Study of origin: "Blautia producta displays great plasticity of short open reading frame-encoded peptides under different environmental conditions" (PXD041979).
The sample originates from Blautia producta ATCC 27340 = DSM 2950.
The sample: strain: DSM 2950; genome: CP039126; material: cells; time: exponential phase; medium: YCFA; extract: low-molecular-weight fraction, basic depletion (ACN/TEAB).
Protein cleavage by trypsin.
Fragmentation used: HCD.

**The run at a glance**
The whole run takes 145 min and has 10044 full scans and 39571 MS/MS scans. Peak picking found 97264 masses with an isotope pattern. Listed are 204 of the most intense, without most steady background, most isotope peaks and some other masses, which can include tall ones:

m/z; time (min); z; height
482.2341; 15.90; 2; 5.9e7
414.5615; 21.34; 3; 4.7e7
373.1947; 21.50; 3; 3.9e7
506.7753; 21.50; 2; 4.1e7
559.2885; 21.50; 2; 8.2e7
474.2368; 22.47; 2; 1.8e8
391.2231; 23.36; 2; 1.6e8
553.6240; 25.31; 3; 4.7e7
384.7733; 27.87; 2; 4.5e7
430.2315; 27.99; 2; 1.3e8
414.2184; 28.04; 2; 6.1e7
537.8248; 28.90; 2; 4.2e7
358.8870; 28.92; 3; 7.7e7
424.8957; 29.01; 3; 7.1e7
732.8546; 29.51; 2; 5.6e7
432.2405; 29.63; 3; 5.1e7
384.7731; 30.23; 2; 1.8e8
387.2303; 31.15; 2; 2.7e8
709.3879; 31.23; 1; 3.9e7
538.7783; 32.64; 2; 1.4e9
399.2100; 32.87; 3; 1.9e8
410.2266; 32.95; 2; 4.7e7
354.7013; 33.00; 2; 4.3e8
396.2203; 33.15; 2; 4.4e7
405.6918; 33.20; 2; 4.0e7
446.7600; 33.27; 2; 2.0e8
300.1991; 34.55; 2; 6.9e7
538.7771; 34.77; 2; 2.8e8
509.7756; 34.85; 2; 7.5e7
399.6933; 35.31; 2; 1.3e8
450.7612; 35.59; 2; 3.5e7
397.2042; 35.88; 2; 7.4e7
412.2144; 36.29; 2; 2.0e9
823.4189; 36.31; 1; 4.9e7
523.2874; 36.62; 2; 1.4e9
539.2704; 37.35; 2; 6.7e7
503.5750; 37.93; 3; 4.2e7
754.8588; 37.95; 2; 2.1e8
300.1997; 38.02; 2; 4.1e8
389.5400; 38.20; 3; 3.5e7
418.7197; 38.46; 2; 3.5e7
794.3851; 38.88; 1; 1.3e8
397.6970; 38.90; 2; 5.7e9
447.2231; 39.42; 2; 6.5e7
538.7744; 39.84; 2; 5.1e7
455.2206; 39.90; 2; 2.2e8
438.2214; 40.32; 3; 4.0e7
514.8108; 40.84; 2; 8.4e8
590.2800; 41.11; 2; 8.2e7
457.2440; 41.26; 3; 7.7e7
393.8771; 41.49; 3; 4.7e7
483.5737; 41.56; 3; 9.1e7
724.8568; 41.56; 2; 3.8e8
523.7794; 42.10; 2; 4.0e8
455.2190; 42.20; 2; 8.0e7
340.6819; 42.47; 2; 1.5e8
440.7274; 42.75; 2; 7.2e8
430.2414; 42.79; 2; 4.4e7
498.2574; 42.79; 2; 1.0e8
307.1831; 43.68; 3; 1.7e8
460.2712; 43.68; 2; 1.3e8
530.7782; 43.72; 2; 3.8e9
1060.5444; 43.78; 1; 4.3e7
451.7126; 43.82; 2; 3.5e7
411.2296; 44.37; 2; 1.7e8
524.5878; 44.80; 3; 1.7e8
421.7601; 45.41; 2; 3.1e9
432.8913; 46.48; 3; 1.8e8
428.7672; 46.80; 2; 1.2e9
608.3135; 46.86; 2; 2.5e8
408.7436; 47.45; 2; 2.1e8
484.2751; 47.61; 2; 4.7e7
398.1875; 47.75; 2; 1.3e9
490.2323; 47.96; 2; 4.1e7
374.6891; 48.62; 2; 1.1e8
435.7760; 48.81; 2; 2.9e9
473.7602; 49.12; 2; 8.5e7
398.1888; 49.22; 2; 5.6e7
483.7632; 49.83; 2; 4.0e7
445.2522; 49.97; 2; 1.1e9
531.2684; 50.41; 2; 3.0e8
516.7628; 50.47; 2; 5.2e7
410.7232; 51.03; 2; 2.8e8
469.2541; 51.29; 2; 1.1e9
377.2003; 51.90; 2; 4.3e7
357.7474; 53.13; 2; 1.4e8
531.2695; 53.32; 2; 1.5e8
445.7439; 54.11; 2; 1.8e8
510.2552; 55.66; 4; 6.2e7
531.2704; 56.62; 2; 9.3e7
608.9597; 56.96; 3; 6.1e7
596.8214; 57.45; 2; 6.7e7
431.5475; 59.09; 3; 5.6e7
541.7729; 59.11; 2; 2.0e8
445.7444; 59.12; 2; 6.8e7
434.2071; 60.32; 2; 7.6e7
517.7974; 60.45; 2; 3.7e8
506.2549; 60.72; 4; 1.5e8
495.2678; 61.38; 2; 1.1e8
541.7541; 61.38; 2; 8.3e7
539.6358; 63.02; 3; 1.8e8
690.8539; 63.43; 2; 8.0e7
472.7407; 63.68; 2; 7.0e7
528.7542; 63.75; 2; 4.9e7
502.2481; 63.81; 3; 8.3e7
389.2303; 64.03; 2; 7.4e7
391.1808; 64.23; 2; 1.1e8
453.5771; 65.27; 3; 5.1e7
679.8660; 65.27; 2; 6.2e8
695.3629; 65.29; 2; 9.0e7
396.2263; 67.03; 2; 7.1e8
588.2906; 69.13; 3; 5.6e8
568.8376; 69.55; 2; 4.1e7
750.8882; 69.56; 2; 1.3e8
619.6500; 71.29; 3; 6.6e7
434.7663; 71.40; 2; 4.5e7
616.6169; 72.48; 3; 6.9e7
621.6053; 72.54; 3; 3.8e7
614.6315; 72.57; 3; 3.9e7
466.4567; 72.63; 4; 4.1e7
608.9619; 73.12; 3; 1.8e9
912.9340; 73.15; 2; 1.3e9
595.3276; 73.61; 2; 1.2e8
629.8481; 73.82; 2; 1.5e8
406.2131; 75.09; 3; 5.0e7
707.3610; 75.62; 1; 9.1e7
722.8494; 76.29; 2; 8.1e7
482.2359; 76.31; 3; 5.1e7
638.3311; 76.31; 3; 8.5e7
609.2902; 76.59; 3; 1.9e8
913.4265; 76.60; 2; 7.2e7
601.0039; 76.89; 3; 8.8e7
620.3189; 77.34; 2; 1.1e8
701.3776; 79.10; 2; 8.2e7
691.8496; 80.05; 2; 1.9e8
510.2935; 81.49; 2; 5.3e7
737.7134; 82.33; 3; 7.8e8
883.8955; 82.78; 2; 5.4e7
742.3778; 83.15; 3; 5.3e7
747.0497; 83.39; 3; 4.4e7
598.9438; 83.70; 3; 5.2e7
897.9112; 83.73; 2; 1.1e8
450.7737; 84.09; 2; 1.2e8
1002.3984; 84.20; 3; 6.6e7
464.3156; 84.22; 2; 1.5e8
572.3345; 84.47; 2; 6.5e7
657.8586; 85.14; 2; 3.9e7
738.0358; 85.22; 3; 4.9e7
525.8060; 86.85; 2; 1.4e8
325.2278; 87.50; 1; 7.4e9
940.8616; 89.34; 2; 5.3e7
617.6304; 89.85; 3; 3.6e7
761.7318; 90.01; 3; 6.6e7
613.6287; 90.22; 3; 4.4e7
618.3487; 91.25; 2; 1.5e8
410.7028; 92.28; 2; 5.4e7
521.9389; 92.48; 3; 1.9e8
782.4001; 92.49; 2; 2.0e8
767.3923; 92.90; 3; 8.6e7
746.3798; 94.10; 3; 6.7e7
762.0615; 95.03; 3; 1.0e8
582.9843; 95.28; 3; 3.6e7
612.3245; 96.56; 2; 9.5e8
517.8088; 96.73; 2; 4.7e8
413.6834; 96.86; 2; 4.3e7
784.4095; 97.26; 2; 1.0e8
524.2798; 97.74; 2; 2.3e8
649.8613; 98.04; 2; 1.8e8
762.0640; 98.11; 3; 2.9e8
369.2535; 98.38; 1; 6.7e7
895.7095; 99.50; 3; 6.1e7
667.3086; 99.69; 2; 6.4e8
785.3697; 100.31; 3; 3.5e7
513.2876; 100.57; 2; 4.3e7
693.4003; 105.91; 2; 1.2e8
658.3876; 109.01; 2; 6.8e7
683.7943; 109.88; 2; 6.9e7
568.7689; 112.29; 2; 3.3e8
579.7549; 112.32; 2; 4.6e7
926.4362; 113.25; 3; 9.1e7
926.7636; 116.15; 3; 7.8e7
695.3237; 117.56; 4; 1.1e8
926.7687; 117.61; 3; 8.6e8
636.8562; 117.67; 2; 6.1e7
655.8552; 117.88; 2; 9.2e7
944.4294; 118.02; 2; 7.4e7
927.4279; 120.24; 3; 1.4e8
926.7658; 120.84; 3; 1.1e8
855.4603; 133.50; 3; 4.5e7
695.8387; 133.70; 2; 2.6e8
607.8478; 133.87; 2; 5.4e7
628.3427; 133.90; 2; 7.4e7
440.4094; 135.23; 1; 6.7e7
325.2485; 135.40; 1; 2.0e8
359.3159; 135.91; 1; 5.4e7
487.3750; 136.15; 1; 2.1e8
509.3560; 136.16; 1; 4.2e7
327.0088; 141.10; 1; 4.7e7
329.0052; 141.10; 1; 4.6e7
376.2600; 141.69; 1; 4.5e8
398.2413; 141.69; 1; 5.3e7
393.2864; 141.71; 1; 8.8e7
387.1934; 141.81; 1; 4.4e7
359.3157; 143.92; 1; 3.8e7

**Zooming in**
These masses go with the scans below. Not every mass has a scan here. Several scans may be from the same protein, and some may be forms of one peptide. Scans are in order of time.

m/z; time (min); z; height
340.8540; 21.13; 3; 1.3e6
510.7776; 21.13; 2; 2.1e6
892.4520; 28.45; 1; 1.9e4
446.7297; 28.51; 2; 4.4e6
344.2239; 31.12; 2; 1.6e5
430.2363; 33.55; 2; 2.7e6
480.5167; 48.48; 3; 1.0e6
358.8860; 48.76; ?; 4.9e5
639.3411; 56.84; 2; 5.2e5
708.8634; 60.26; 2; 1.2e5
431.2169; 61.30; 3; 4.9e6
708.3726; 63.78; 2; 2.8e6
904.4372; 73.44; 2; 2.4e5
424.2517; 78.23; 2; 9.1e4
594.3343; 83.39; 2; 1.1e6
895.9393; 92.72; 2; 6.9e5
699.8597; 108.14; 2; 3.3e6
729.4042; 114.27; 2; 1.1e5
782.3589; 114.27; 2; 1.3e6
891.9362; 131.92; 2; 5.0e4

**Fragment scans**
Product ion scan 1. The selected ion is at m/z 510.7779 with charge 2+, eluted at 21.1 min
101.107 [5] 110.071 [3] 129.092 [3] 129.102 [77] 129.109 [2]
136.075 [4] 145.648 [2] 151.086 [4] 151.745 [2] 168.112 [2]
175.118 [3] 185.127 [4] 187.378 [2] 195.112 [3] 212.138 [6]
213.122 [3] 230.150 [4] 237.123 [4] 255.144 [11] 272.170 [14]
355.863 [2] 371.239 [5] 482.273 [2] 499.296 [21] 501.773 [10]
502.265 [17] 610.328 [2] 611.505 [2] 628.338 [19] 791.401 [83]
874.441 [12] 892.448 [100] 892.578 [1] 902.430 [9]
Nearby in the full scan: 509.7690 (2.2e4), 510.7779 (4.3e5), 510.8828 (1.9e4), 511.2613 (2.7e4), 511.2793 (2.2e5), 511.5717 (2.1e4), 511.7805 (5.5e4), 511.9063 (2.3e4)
Candidates:
- KTYEQVPR (0.99)
Protein: CD1375-like domain-containing protein (GXM18_07900, A0ABX6J1M2)
Marked peaks: 101.107: a1, 136.075: immonium Y, 175.118: y1, 212.138: b2-H2O, 213.122: b2-NH3, 230.150: b2, 255.144: y2-NH3, 272.170: y2, 371.239: y3, 482.273: y4-NH3, 499.296: y4, 501.773: prec-H2O²⁺, 502.265: prec-NH3²⁺, 610.328: y5-H2O, 628.338: y5, 791.401: y6, 874.441: y7-H2O, 892.448: y7

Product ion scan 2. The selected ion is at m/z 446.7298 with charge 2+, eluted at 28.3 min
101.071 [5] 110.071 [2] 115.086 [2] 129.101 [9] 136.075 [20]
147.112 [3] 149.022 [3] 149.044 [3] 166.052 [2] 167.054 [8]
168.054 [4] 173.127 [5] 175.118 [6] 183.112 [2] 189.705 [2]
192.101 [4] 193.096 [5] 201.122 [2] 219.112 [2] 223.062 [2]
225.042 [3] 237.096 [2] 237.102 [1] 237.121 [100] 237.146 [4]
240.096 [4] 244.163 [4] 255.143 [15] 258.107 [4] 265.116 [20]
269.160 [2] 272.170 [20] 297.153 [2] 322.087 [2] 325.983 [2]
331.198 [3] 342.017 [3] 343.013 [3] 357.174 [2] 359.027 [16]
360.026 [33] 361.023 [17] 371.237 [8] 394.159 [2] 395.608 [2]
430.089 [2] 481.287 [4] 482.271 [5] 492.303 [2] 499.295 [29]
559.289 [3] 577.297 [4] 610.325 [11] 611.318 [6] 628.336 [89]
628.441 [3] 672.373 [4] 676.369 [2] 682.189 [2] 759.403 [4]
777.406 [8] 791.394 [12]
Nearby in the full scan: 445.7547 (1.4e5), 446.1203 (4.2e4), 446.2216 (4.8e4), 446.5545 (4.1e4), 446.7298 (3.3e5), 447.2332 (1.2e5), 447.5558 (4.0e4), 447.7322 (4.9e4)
Relative to scan 1, this peptide measures about 128.10 Da lighter. Shared peaks include scan 1's y1, y2, y3, y4, y5 and y6.
Candidates:
- TYEQVPR (0.99)
Protein: CD1375-like domain-containing protein (GXM18_07900, A0ABX6J1M2)
Marked peaks: 101.071: immonium Q, 136.075: immonium Y, 175.118: y1, 237.121: a2, 240.096: int. EQ-H2O, 255.143: y2-NH3, 258.107: int. EQ, 265.116: b2, 272.170: y2, 357.174: int. EQV, 371.237: y3, 394.159: b3, 481.287: y4-H2O, 482.271: y4-NH3, 499.295: y4, 610.325: y5-H2O, 628.336: y5, 791.394: y6

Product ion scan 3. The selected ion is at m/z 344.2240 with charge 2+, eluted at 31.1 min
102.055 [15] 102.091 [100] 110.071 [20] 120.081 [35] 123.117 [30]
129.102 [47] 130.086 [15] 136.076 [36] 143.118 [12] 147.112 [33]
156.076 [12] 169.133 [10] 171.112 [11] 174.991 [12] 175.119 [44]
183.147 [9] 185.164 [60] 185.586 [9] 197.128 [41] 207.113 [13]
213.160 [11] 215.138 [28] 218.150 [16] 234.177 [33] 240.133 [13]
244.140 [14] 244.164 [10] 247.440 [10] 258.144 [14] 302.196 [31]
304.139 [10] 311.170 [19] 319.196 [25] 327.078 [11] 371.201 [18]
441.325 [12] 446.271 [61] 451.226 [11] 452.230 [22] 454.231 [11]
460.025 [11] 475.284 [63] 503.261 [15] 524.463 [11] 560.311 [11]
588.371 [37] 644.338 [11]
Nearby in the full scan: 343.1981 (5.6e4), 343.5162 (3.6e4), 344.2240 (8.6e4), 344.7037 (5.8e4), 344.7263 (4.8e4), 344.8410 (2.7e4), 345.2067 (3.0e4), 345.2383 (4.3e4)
Candidates:
- VLGVTAK (0.80)
Protein: Phosphoribosylamine--glycine ligase (purD, A0ABX6J5I3), if the peptide is right
Marked peaks: 129.102: y1-H2O, 130.086: y1-NH3, 147.112: y1, 185.164: a2, 213.160: b2, 218.150: y2, 240.133: int. GVT-H2O, 258.144: int. GVT, 319.196: y3, 475.284: y5, 588.371: y6

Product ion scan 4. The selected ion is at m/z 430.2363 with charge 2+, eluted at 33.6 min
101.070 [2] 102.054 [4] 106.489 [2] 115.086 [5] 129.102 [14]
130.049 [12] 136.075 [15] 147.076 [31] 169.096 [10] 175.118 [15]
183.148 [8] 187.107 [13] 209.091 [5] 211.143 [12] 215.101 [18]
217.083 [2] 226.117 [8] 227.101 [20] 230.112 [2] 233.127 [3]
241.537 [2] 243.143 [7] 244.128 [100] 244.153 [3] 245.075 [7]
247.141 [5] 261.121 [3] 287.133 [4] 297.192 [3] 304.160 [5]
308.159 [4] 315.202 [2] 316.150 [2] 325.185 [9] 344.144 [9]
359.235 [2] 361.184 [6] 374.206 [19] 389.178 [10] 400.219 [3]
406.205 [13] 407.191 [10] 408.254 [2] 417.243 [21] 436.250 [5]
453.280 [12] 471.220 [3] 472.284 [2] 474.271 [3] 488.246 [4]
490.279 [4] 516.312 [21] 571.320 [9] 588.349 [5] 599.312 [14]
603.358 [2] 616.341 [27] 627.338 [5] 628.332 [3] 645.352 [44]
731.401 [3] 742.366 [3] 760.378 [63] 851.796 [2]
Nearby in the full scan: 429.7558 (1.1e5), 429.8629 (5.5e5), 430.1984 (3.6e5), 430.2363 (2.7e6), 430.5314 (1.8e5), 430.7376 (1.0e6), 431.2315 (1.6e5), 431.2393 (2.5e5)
Candidates:
- KNPIYPQ (0.98)
Protein: DUF1657 domain-containing protein (GXM18_18395, A0ABX6JAW9)
Marked peaks: 101.070: immonium Q, 130.049: y1-NH3, 136.075: immonium Y, 147.076: y1, 226.117: b2-NH3, 227.101: y2-NH3, 243.143: b2, 244.128: y2, 325.185: int. NPI, 374.206: int. PIY, 389.178: y3-H2O, 407.191: y3, 436.250: b4-NH3, 453.280: b4, 488.246: int. NPIY, 588.349: a5, 599.312: b5-NH3, 616.341: b5

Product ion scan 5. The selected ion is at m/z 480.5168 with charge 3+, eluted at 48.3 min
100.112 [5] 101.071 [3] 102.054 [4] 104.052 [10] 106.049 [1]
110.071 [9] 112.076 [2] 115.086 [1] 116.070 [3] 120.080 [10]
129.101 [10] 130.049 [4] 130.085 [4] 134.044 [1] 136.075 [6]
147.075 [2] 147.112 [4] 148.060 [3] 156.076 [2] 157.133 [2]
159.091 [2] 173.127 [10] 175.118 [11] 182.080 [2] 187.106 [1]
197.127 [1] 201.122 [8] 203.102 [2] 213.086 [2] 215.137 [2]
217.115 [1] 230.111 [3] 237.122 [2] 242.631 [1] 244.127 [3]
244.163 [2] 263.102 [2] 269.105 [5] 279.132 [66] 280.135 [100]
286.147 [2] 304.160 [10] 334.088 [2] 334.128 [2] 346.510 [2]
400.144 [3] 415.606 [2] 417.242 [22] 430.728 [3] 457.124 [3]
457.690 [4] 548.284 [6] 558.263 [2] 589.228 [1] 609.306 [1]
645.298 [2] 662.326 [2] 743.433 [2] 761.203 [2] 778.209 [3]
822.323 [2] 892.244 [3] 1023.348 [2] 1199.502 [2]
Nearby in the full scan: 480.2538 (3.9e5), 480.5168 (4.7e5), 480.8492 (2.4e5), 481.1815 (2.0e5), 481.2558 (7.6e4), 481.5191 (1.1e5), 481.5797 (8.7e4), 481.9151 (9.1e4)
Candidates: no reliable match

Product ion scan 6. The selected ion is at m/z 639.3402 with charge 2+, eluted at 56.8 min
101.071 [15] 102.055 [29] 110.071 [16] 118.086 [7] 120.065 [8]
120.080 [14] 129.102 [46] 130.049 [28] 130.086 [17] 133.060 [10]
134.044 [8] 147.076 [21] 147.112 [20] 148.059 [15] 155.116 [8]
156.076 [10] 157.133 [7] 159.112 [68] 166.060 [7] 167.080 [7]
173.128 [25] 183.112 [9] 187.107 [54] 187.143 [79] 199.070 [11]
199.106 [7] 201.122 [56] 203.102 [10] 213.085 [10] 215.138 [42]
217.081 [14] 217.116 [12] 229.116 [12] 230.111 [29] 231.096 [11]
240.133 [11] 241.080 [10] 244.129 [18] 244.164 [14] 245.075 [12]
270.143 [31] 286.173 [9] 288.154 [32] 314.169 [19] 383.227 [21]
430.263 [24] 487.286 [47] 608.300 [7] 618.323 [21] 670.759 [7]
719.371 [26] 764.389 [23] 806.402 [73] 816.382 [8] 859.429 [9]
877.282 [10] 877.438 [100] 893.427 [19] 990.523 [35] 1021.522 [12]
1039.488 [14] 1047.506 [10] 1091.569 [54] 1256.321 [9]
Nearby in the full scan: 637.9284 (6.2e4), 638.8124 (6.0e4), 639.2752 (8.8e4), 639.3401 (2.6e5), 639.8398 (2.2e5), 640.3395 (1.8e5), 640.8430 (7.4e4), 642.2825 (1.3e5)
Candidates:
- SVTLASTMGPSVK (0.99)
Protein: Large ribosomal subunit protein uL1 (rplA, A0ABX6J9W3)
Marked peaks: 129.102: y1-H2O, 130.086: y1-NH3, 147.112: y1, 159.112: a2, 173.128: int. VT-CO, 183.112: int. VT-H2O, 187.107: b2, 187.143: int. TL-CO, 201.122: int. VT, 215.138: int. TL, 270.143: b3-H2O, 286.173: int. TLA, 288.154: b3, 383.227: b4-H2O, 430.263: y4, 487.286: y5, 618.323: y6, 719.371: y7, 806.402: y8, 859.429: y9-H2O, 877.438: y9, 990.523: y10, 1091.569: y11

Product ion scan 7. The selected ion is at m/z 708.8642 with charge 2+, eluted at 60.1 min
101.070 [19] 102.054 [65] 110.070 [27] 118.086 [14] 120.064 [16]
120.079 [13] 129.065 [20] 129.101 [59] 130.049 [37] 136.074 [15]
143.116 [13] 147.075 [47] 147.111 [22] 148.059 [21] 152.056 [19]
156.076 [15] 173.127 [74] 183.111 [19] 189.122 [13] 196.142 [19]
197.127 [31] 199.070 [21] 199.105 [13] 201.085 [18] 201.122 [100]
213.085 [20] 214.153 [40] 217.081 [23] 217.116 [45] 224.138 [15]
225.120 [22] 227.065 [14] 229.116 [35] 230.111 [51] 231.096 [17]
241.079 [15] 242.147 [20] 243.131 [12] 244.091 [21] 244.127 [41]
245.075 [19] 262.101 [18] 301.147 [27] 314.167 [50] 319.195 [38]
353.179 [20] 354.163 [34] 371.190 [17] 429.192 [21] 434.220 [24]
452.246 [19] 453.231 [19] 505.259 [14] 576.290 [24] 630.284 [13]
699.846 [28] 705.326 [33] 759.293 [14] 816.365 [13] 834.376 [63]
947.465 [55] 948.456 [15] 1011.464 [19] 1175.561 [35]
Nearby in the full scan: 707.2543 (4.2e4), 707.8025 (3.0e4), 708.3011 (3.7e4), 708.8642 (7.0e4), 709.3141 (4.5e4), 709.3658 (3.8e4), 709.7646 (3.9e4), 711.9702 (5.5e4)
Candidates:
- QIEVIEEAAN[+0.9840]TAK (0.99)
Protein: DUF1657 domain-containing protein (GXM18_18395, A0ABX6JAW9)
Marked peaks: 101.070: a1, 102.054: immonium E, 129.101: y1-H2O, 147.111: y1, 201.122: y2-NH3, 214.153: a2, 224.138: b2-H2O, 225.120: b2-NH3, 242.147: b2, 319.195: y3, 353.179: b3-H2O, 354.163: b3-NH3, 371.190: b3, 434.220: y4, 452.246: b4-H2O, 453.231: b4-NH3, 505.259: y5, 576.290: y6, 699.846: prec-H2O²⁺, 705.326: y7, 816.365: y8-H2O, 834.376: y8, 947.465: y9, 1175.561: y11

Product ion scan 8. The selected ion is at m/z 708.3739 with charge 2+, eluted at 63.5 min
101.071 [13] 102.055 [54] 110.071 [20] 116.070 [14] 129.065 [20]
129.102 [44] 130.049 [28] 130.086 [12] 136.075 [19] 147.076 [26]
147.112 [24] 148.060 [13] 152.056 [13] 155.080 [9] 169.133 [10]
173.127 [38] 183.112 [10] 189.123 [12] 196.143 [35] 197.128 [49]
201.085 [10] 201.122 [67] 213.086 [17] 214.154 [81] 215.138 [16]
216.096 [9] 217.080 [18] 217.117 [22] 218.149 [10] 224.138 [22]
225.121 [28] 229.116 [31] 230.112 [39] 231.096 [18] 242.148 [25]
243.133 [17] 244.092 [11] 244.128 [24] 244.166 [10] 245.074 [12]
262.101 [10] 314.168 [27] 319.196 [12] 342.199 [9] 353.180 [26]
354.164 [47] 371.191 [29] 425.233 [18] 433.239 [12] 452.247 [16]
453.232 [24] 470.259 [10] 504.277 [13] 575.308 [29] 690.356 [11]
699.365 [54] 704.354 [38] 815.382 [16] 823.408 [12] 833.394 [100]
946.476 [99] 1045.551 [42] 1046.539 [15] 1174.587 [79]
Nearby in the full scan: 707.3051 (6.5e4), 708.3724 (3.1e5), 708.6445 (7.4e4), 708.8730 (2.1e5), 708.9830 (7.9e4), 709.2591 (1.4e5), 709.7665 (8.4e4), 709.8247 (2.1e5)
Compared with scan 7, this peptide measures about 0.98 Da lighter. The peaks in common include scan 7's b2, b3, y1 and y3. Moved by the same mass: that scan's y4 to 433.239, y5 to 504.277, y6 to 575.308, y7 to 704.354, y8 to 833.394.
Candidates:
- QIEVIEEAANTAK (0.99)
Protein: DUF1657 domain-containing protein (GXM18_18395, A0ABX6JAW9)
Marked peaks: 101.071: a1, 102.055: immonium E, 129.102: y1-H2O, 130.086: y1-NH3, 147.112: y1, 201.085: int. EA, 201.122: y2-NH3, 214.154: a2, 215.138: int. IE-CO, 216.096: int. NT, 218.149: y2, 224.138: b2-H2O, 225.121: b2-NH3, 229.116: int. EV, 242.148: b2, 243.133: int. IE, 319.196: y3, 342.199: int. IEV, 353.180: b3-H2O, 354.164: b3-NH3, 371.191: b3, 433.239: y4, 452.247: b4-H2O, 453.232: b4-NH3, 470.259: b4, 504.277: y5, 575.308: y6, 699.365: prec-H2O²⁺, 704.354: y7, 815.382: y8-H2O, 823.408: b7-H2O, 833.394: y8, 946.476: y9, 1045.551: y10, 1174.587: y11

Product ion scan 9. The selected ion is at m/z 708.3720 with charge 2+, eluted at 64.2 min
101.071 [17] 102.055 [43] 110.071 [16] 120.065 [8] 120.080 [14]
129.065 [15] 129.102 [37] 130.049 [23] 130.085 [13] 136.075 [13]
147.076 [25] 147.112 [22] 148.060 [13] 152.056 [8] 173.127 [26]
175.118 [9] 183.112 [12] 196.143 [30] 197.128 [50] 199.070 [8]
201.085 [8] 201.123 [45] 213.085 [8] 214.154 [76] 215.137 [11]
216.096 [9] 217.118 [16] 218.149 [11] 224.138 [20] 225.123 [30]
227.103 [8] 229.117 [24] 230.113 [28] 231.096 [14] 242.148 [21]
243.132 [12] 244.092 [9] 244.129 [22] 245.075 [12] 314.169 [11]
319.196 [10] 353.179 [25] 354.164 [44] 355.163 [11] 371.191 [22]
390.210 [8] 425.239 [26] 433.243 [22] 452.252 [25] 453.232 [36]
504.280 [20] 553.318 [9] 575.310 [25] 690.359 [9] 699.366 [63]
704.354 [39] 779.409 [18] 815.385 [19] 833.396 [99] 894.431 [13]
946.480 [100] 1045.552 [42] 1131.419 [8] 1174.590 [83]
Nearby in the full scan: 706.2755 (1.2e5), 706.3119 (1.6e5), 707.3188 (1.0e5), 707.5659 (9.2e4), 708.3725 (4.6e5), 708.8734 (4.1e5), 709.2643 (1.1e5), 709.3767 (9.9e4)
Same precursor as scan 8. Shared peaks include scan 8's y4, y5, y6, y7, y8, y9, y10 and y11.
Candidates:
- QIEVIEEAANTAK (0.99)
Protein: DUF1657 domain-containing protein (GXM18_18395, A0ABX6JAW9)
Marked peaks: 101.071: a1, 102.055: immonium E, 129.102: y1-H2O, 130.085: y1-NH3, 147.112: y1, 201.085: int. EA, 201.123: y2-NH3, 214.154: a2, 215.137: int. IE-CO, 216.096: int. NT, 218.149: y2, 224.138: b2-H2O, 225.123: b2-NH3, 229.117: int. EV, 242.148: b2, 243.132: int. IE, 319.196: y3, 353.179: b3-H2O, 354.164: b3-NH3, 371.191: b3, 433.243: y4, 452.252: b4-H2O, 453.232: b4-NH3, 504.280: y5, 575.310: y6, 699.366: prec-H2O²⁺, 704.354: y7, 815.385: y8-H2O, 833.396: y8, 946.480: y9, 1045.552: y10, 1174.590: y11

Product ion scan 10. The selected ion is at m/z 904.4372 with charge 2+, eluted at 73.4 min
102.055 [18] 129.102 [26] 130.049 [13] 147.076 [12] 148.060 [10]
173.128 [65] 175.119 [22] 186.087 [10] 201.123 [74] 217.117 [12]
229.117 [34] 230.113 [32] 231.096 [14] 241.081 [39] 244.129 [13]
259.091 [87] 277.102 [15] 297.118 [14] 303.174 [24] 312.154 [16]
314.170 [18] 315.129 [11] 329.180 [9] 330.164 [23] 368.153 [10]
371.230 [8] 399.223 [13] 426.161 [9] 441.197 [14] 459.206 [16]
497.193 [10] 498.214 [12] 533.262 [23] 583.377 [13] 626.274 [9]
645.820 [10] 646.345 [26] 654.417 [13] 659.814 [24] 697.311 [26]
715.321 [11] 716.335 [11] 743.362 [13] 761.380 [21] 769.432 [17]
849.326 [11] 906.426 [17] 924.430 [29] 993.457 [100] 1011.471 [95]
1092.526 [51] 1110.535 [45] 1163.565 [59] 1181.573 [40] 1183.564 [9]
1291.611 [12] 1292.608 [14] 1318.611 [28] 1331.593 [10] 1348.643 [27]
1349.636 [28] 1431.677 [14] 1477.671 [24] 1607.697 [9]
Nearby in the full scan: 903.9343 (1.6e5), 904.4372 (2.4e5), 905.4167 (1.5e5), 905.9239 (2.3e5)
Candidates:
- VKEILADSGM[+15.9949]EELVEE via the M+1 peak (0.90)
Protein: CD1375-like domain-containing protein (GXM18_07900, A0ABX6J1M2)
Marked peaks: 102.055: immonium E, 130.049: y1-H2O, 148.060: y1, 259.091: y2-H2O, 277.102: y2, 583.377: b5, 654.417: b6, 659.814: b12²⁺, 769.432: b7, 1318.611: b12, 1431.677: b13

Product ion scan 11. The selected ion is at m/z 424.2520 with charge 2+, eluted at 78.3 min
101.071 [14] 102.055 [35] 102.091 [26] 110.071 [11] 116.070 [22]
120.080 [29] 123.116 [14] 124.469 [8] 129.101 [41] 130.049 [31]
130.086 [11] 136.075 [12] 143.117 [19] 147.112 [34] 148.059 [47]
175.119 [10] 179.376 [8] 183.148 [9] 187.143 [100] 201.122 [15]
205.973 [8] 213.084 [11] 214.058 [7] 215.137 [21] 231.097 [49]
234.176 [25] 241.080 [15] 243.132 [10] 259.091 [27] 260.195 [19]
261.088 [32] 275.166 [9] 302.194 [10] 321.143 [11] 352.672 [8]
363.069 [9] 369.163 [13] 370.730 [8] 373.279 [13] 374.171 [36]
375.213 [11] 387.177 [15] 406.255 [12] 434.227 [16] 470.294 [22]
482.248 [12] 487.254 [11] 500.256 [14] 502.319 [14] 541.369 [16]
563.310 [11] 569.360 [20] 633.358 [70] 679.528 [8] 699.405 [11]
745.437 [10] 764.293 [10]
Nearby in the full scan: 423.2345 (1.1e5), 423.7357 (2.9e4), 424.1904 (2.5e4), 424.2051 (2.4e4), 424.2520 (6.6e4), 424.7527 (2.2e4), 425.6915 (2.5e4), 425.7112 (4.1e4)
Candidates:
- TLMELLK (0.99)
Protein: ATP synthase subunit alpha (atpA, A0ABX6J831)
Marked peaks: 102.055: immonium E, 129.101: y1-H2O, 130.086: y1-NH3, 147.112: y1, 187.143: a2, 215.137: b2, 260.195: y2, 373.279: y3, 374.171: int. LME, 487.254: int. LMEL, 502.319: y4, 633.358: y5

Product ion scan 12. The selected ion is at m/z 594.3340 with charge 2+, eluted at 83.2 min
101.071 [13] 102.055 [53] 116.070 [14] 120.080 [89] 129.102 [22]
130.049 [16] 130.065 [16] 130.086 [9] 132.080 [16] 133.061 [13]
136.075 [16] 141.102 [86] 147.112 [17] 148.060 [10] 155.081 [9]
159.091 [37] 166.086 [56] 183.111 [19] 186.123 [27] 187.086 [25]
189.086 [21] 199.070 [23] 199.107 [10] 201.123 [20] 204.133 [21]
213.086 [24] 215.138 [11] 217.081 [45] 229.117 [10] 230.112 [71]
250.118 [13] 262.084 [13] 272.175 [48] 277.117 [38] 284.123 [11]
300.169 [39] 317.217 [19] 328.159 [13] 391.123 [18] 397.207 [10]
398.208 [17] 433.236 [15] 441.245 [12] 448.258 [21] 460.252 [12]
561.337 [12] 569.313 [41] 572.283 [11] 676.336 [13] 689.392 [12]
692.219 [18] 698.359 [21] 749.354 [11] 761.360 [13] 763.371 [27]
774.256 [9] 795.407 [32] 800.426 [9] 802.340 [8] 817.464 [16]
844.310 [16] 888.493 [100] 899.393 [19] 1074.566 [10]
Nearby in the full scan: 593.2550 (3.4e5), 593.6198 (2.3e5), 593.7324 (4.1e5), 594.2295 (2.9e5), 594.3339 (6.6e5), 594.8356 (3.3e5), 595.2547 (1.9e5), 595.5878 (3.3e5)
Candidates:
- LWAQQIMLGK (0.99)
Protein: CD1375-like domain-containing protein (GXM18_07900, A0ABX6J1M2)
Marked peaks: 101.071: immonium Q, 129.102: y1-H2O, 130.086: y1-NH3, 147.112: y1, 159.091: immonium W, 186.123: y2-H2O, 204.133: y2, 272.175: a2, 300.169: b2, 317.217: y3, 328.159: int. AQQ, 441.245: int. AQQI, 448.258: y4, 561.337: y5, 689.392: y6, 800.426: y7-NH3, 817.464: y7, 888.493: y8, 1074.566: y9

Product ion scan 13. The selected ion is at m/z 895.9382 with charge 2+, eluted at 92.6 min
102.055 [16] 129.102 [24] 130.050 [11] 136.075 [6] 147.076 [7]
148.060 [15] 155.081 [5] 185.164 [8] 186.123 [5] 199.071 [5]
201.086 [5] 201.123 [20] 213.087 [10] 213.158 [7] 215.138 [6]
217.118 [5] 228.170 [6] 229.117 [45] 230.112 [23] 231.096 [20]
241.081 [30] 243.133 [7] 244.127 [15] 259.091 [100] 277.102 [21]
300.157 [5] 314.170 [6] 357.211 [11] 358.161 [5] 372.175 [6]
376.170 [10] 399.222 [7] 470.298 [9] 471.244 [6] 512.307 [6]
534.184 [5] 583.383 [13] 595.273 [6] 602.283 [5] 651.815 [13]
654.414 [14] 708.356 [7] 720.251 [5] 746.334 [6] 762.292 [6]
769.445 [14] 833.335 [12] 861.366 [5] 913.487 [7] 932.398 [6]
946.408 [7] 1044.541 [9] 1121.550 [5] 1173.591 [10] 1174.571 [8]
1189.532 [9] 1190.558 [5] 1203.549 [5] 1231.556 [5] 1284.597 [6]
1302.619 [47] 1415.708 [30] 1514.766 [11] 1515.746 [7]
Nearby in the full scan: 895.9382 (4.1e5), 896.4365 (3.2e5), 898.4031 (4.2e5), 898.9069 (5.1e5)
Candidates:
- VKEILADSGMEELVEE (0.99)
Protein: CD1375-like domain-containing protein (GXM18_07900, A0ABX6J1M2)
Marked peaks: 102.055: immonium E, 130.050: y1-H2O, 148.060: y1, 185.164: int. LV-CO, 201.123: int. VE-CO, 213.158: int. LV, 215.138: int. EI-CO, 228.170: b2, 229.117: int. VE, 243.133: int. EI, 259.091: y2-H2O, 277.102: y2, 300.157: int. LAD, 357.211: b3, 358.161: y3-H2O, 372.175: int. EEL, 376.170: y3, 470.298: b4, 471.244: y4-H2O, 583.383: b5, 651.815: b12²⁺, 654.414: b6, 708.356: b13²⁺, 769.445: b7, 913.487: b9, 1044.541: b10, 1173.591: b11, 1284.597: b12-H2O, 1302.619: b12, 1415.708: b13, 1514.766: b14

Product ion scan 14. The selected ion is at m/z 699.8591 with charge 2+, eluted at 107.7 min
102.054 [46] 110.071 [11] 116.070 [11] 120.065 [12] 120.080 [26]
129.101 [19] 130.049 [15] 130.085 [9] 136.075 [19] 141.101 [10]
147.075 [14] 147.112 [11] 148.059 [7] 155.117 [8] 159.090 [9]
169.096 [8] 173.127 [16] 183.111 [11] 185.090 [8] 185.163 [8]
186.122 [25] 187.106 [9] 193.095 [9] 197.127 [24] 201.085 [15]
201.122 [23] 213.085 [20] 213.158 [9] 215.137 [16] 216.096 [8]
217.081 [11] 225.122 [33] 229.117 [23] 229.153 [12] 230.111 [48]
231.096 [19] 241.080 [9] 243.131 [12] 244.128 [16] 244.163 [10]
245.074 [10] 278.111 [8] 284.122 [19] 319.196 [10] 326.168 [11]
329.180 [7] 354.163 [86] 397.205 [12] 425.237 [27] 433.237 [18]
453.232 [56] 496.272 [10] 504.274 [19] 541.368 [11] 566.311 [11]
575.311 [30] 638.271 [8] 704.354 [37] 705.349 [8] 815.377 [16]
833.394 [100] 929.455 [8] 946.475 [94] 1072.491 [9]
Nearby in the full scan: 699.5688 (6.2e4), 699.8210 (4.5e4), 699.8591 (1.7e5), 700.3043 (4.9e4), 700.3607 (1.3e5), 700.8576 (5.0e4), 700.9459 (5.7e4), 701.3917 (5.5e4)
Against scan 9, this peptide measures about 17.03 Da lighter. The peaks in common include scan 9's y1, y3, y4, y5, y6, y7, y8 and y9. Shifted by that mass: that scan's b2 to 225.122, b3 to 354.163.
Candidates:
- [-17.0265]-QIEVIEEAANTAK (0.99)
Protein: DUF1657 domain-containing protein (GXM18_18395, A0ABX6JAW9)
Marked peaks: 102.054: immonium E, 129.101: y1-H2O, 130.085: y1-NH3, 147.112: y1, 185.163: int. VI-CO, 197.127: a2, 201.085: int. EA, 201.122: y2-NH3, 213.158: int. VI, 215.137: int. IE-CO, 216.096: int. NT, 225.122: b2, 229.117: int. EV, 243.131: int. IE, 319.196: y3, 326.168: a3, 354.163: b3, 425.237: a4, 433.237: y4, 453.232: b4, 504.274: y5, 566.311: b5, 575.311: y6, 704.354: y7, 815.377: y8-H2O, 833.394: y8, 929.455: y9-NH3, 946.475: y9

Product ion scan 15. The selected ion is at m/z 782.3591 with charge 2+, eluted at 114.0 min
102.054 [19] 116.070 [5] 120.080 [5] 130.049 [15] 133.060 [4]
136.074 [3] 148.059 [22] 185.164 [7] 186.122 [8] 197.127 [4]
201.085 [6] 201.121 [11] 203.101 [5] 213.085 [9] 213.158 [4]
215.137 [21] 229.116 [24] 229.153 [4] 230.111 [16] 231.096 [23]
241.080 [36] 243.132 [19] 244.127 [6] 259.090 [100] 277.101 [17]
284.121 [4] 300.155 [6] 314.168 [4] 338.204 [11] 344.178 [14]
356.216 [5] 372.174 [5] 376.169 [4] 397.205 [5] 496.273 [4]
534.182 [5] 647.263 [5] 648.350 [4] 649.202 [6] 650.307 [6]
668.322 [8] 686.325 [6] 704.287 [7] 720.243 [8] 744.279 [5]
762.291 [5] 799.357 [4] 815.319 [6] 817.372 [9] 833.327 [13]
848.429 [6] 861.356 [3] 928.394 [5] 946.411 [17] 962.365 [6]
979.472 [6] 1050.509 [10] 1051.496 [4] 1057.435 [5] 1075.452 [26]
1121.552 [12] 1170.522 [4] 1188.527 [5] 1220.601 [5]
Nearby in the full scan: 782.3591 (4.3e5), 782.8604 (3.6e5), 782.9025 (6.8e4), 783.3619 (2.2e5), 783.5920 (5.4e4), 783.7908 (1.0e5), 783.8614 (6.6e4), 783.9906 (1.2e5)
Relative to scan 13, this peptide measures about 227.16 Da lighter. Shared peaks include that scan's y1, y2 and y3. Shifted by that mass: scan 13's b4 to 243.132 (b2 here), b5 to 356.216 (b3 here), b9 to 686.325 (b7 here), b10 to 817.372 (b8 here), b11 to 946.411 (b9 here).
Candidates:
- EILADSGMEELVEE (0.99)
Protein: CD1375-like domain-containing protein (GXM18_07900, A0ABX6J1M2)
Marked peaks: 102.054: a1, 130.049: y1-H2O, 148.059: y1, 185.164: int. LV-CO, 201.121: int. VE-CO, 213.158: int. LV, 215.137: a2, 229.116: int. VE, 243.132: b2, 259.090: y2-H2O, 277.101: y2, 300.155: int. LAD, 338.204: b3-H2O, 356.216: b3, 372.174: int. EEL, 376.169: y3, 668.322: b7-H2O, 686.325: b7, 799.357: b8-H2O, 817.372: b8, 928.394: b9-H2O, 946.411: b9, 1057.435: b10-H2O, 1075.452: b10, 1170.522: b11-H2O, 1188.527: b11

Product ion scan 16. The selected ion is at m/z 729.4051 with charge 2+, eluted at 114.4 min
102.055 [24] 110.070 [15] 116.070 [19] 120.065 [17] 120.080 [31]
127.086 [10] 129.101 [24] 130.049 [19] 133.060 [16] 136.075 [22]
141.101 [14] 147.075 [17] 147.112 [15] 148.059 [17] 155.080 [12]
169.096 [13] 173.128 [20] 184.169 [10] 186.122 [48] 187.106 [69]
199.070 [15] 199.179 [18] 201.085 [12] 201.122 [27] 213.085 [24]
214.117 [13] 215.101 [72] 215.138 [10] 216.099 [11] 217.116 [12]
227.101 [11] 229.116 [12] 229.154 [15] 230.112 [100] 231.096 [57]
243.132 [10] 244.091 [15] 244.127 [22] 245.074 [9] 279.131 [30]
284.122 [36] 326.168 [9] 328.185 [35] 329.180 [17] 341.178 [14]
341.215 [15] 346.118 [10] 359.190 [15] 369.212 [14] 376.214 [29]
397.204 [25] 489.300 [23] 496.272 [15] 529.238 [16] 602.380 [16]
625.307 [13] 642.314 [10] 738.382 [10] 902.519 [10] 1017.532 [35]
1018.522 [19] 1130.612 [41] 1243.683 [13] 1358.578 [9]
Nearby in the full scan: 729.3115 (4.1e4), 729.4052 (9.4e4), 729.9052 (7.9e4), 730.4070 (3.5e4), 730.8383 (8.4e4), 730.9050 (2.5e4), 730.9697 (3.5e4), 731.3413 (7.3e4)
Candidates:
- DVIIDNWLLTQK (0.99)
Protein: Alpha-1,4 glucan phosphorylase (GXM18_14065, A0ABX6J8T9)
Marked peaks: 129.101: y1-H2O, 147.112: y1, 187.106: a2, 215.101: b2, 328.185: b3, 359.190: y3-NH3, 376.214: y3, 489.300: y4, 529.238: int. IDNW, 602.380: y5, 1017.532: y8, 1130.612: y9, 1243.683: y10

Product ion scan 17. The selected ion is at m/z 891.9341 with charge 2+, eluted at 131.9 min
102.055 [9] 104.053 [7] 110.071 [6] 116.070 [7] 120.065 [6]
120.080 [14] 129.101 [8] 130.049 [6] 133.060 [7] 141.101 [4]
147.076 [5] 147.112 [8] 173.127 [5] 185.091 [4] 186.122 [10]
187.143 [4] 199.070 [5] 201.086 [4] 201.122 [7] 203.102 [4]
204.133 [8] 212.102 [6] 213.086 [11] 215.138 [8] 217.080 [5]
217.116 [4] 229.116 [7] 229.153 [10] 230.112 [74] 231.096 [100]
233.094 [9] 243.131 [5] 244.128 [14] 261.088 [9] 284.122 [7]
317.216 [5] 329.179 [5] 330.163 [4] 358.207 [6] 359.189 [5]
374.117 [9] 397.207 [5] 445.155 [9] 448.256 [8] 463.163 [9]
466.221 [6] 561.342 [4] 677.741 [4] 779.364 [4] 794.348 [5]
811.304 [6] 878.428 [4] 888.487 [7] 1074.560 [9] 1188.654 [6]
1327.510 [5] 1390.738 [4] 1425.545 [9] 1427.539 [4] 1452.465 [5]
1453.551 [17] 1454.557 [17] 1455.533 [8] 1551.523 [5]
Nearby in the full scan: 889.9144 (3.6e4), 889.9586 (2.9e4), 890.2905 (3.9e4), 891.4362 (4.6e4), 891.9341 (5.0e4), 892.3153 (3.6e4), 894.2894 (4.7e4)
Candidates:
- EMMAMLWAQQIMLGK via the M+2 peak (0.99)
Protein: CD1375-like domain-containing protein (GXM18_07900, A0ABX6J1M2)
Marked peaks: 102.055: a1, 104.053: immonium M, 129.101: y1-H2O, 147.112: y1, 186.122: y2-H2O, 204.133: y2, 233.094: a2, 261.088: b2, 317.216: y3, 374.117: b3-H2O, 445.155: b4-H2O, 448.256: y4, 463.163: b4, 561.342: y5, 888.487: y8, 1074.560: y9

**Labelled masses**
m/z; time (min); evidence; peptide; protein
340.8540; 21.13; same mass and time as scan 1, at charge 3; KTYEQVPR; CD1375-like domain-containing protein (A0ABX6J1M2)
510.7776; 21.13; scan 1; KTYEQVPR; CD1375-like domain-containing protein (A0ABX6J1M2)
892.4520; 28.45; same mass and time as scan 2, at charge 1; TYEQVPR; CD1375-like domain-containing protein (A0ABX6J1M2)
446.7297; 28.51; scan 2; TYEQVPR; CD1375-like domain-containing protein (A0ABX6J1M2)
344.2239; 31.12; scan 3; VLGVTAK (uncertain); purD, if the peptide is right
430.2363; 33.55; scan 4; KNPIYPQ; DUF1657 domain-containing protein (A0ABX6JAW9)
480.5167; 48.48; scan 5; unlabelled; -
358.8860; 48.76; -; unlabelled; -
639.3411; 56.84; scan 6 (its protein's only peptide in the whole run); SVTLASTMGPSVK; rplA (rests on one peptide)
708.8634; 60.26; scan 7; QIEVIEEAAN[+0.9840]TAK; DUF1657 domain-containing protein (A0ABX6JAW9)
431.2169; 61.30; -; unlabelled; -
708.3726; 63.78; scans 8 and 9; QIEVIEEAANTAK; DUF1657 domain-containing protein (A0ABX6JAW9)
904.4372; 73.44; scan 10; VKEILADSGM[+15.9949]EELVEE via the M+1 peak; CD1375-like domain-containing protein (A0ABX6J1M2)
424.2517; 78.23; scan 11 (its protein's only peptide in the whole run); TLMELLK; atpA (rests on one peptide)
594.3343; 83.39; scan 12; LWAQQIMLGK; CD1375-like domain-containing protein (A0ABX6J1M2)
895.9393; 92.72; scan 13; VKEILADSGMEELVEE; CD1375-like domain-containing protein (A0ABX6J1M2)
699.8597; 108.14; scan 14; [-17.0265]-QIEVIEEAANTAK; DUF1657 domain-containing protein (A0ABX6JAW9)
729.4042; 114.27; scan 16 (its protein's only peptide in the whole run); DVIIDNWLLTQK; Alpha-1,4 glucan phosphorylase (A0ABX6J8T9) (rests on one peptide)
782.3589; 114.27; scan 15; EILADSGMEELVEE; CD1375-like domain-containing protein (A0ABX6J1M2)
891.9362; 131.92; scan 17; EMMAMLWAQQIMLGK via the M+2 peak; CD1375-like domain-containing protein (A0ABX6J1M2)

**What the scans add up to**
- Scans 1, 2, 10, 12, 13, 15 and 17: 6 peptides of CD1375-like domain-containing protein (GXM18_07900, A0ABX6J1M2). These scans cover residues 19-41 and 47-62 of its 62 residues.
- Scans 4, 7, 8, 9 and 14: 2 peptides of DUF1657 domain-containing protein (GXM18_18395, A0ABX6JAW9). These scans cover residues 48-67 of its 67 residues.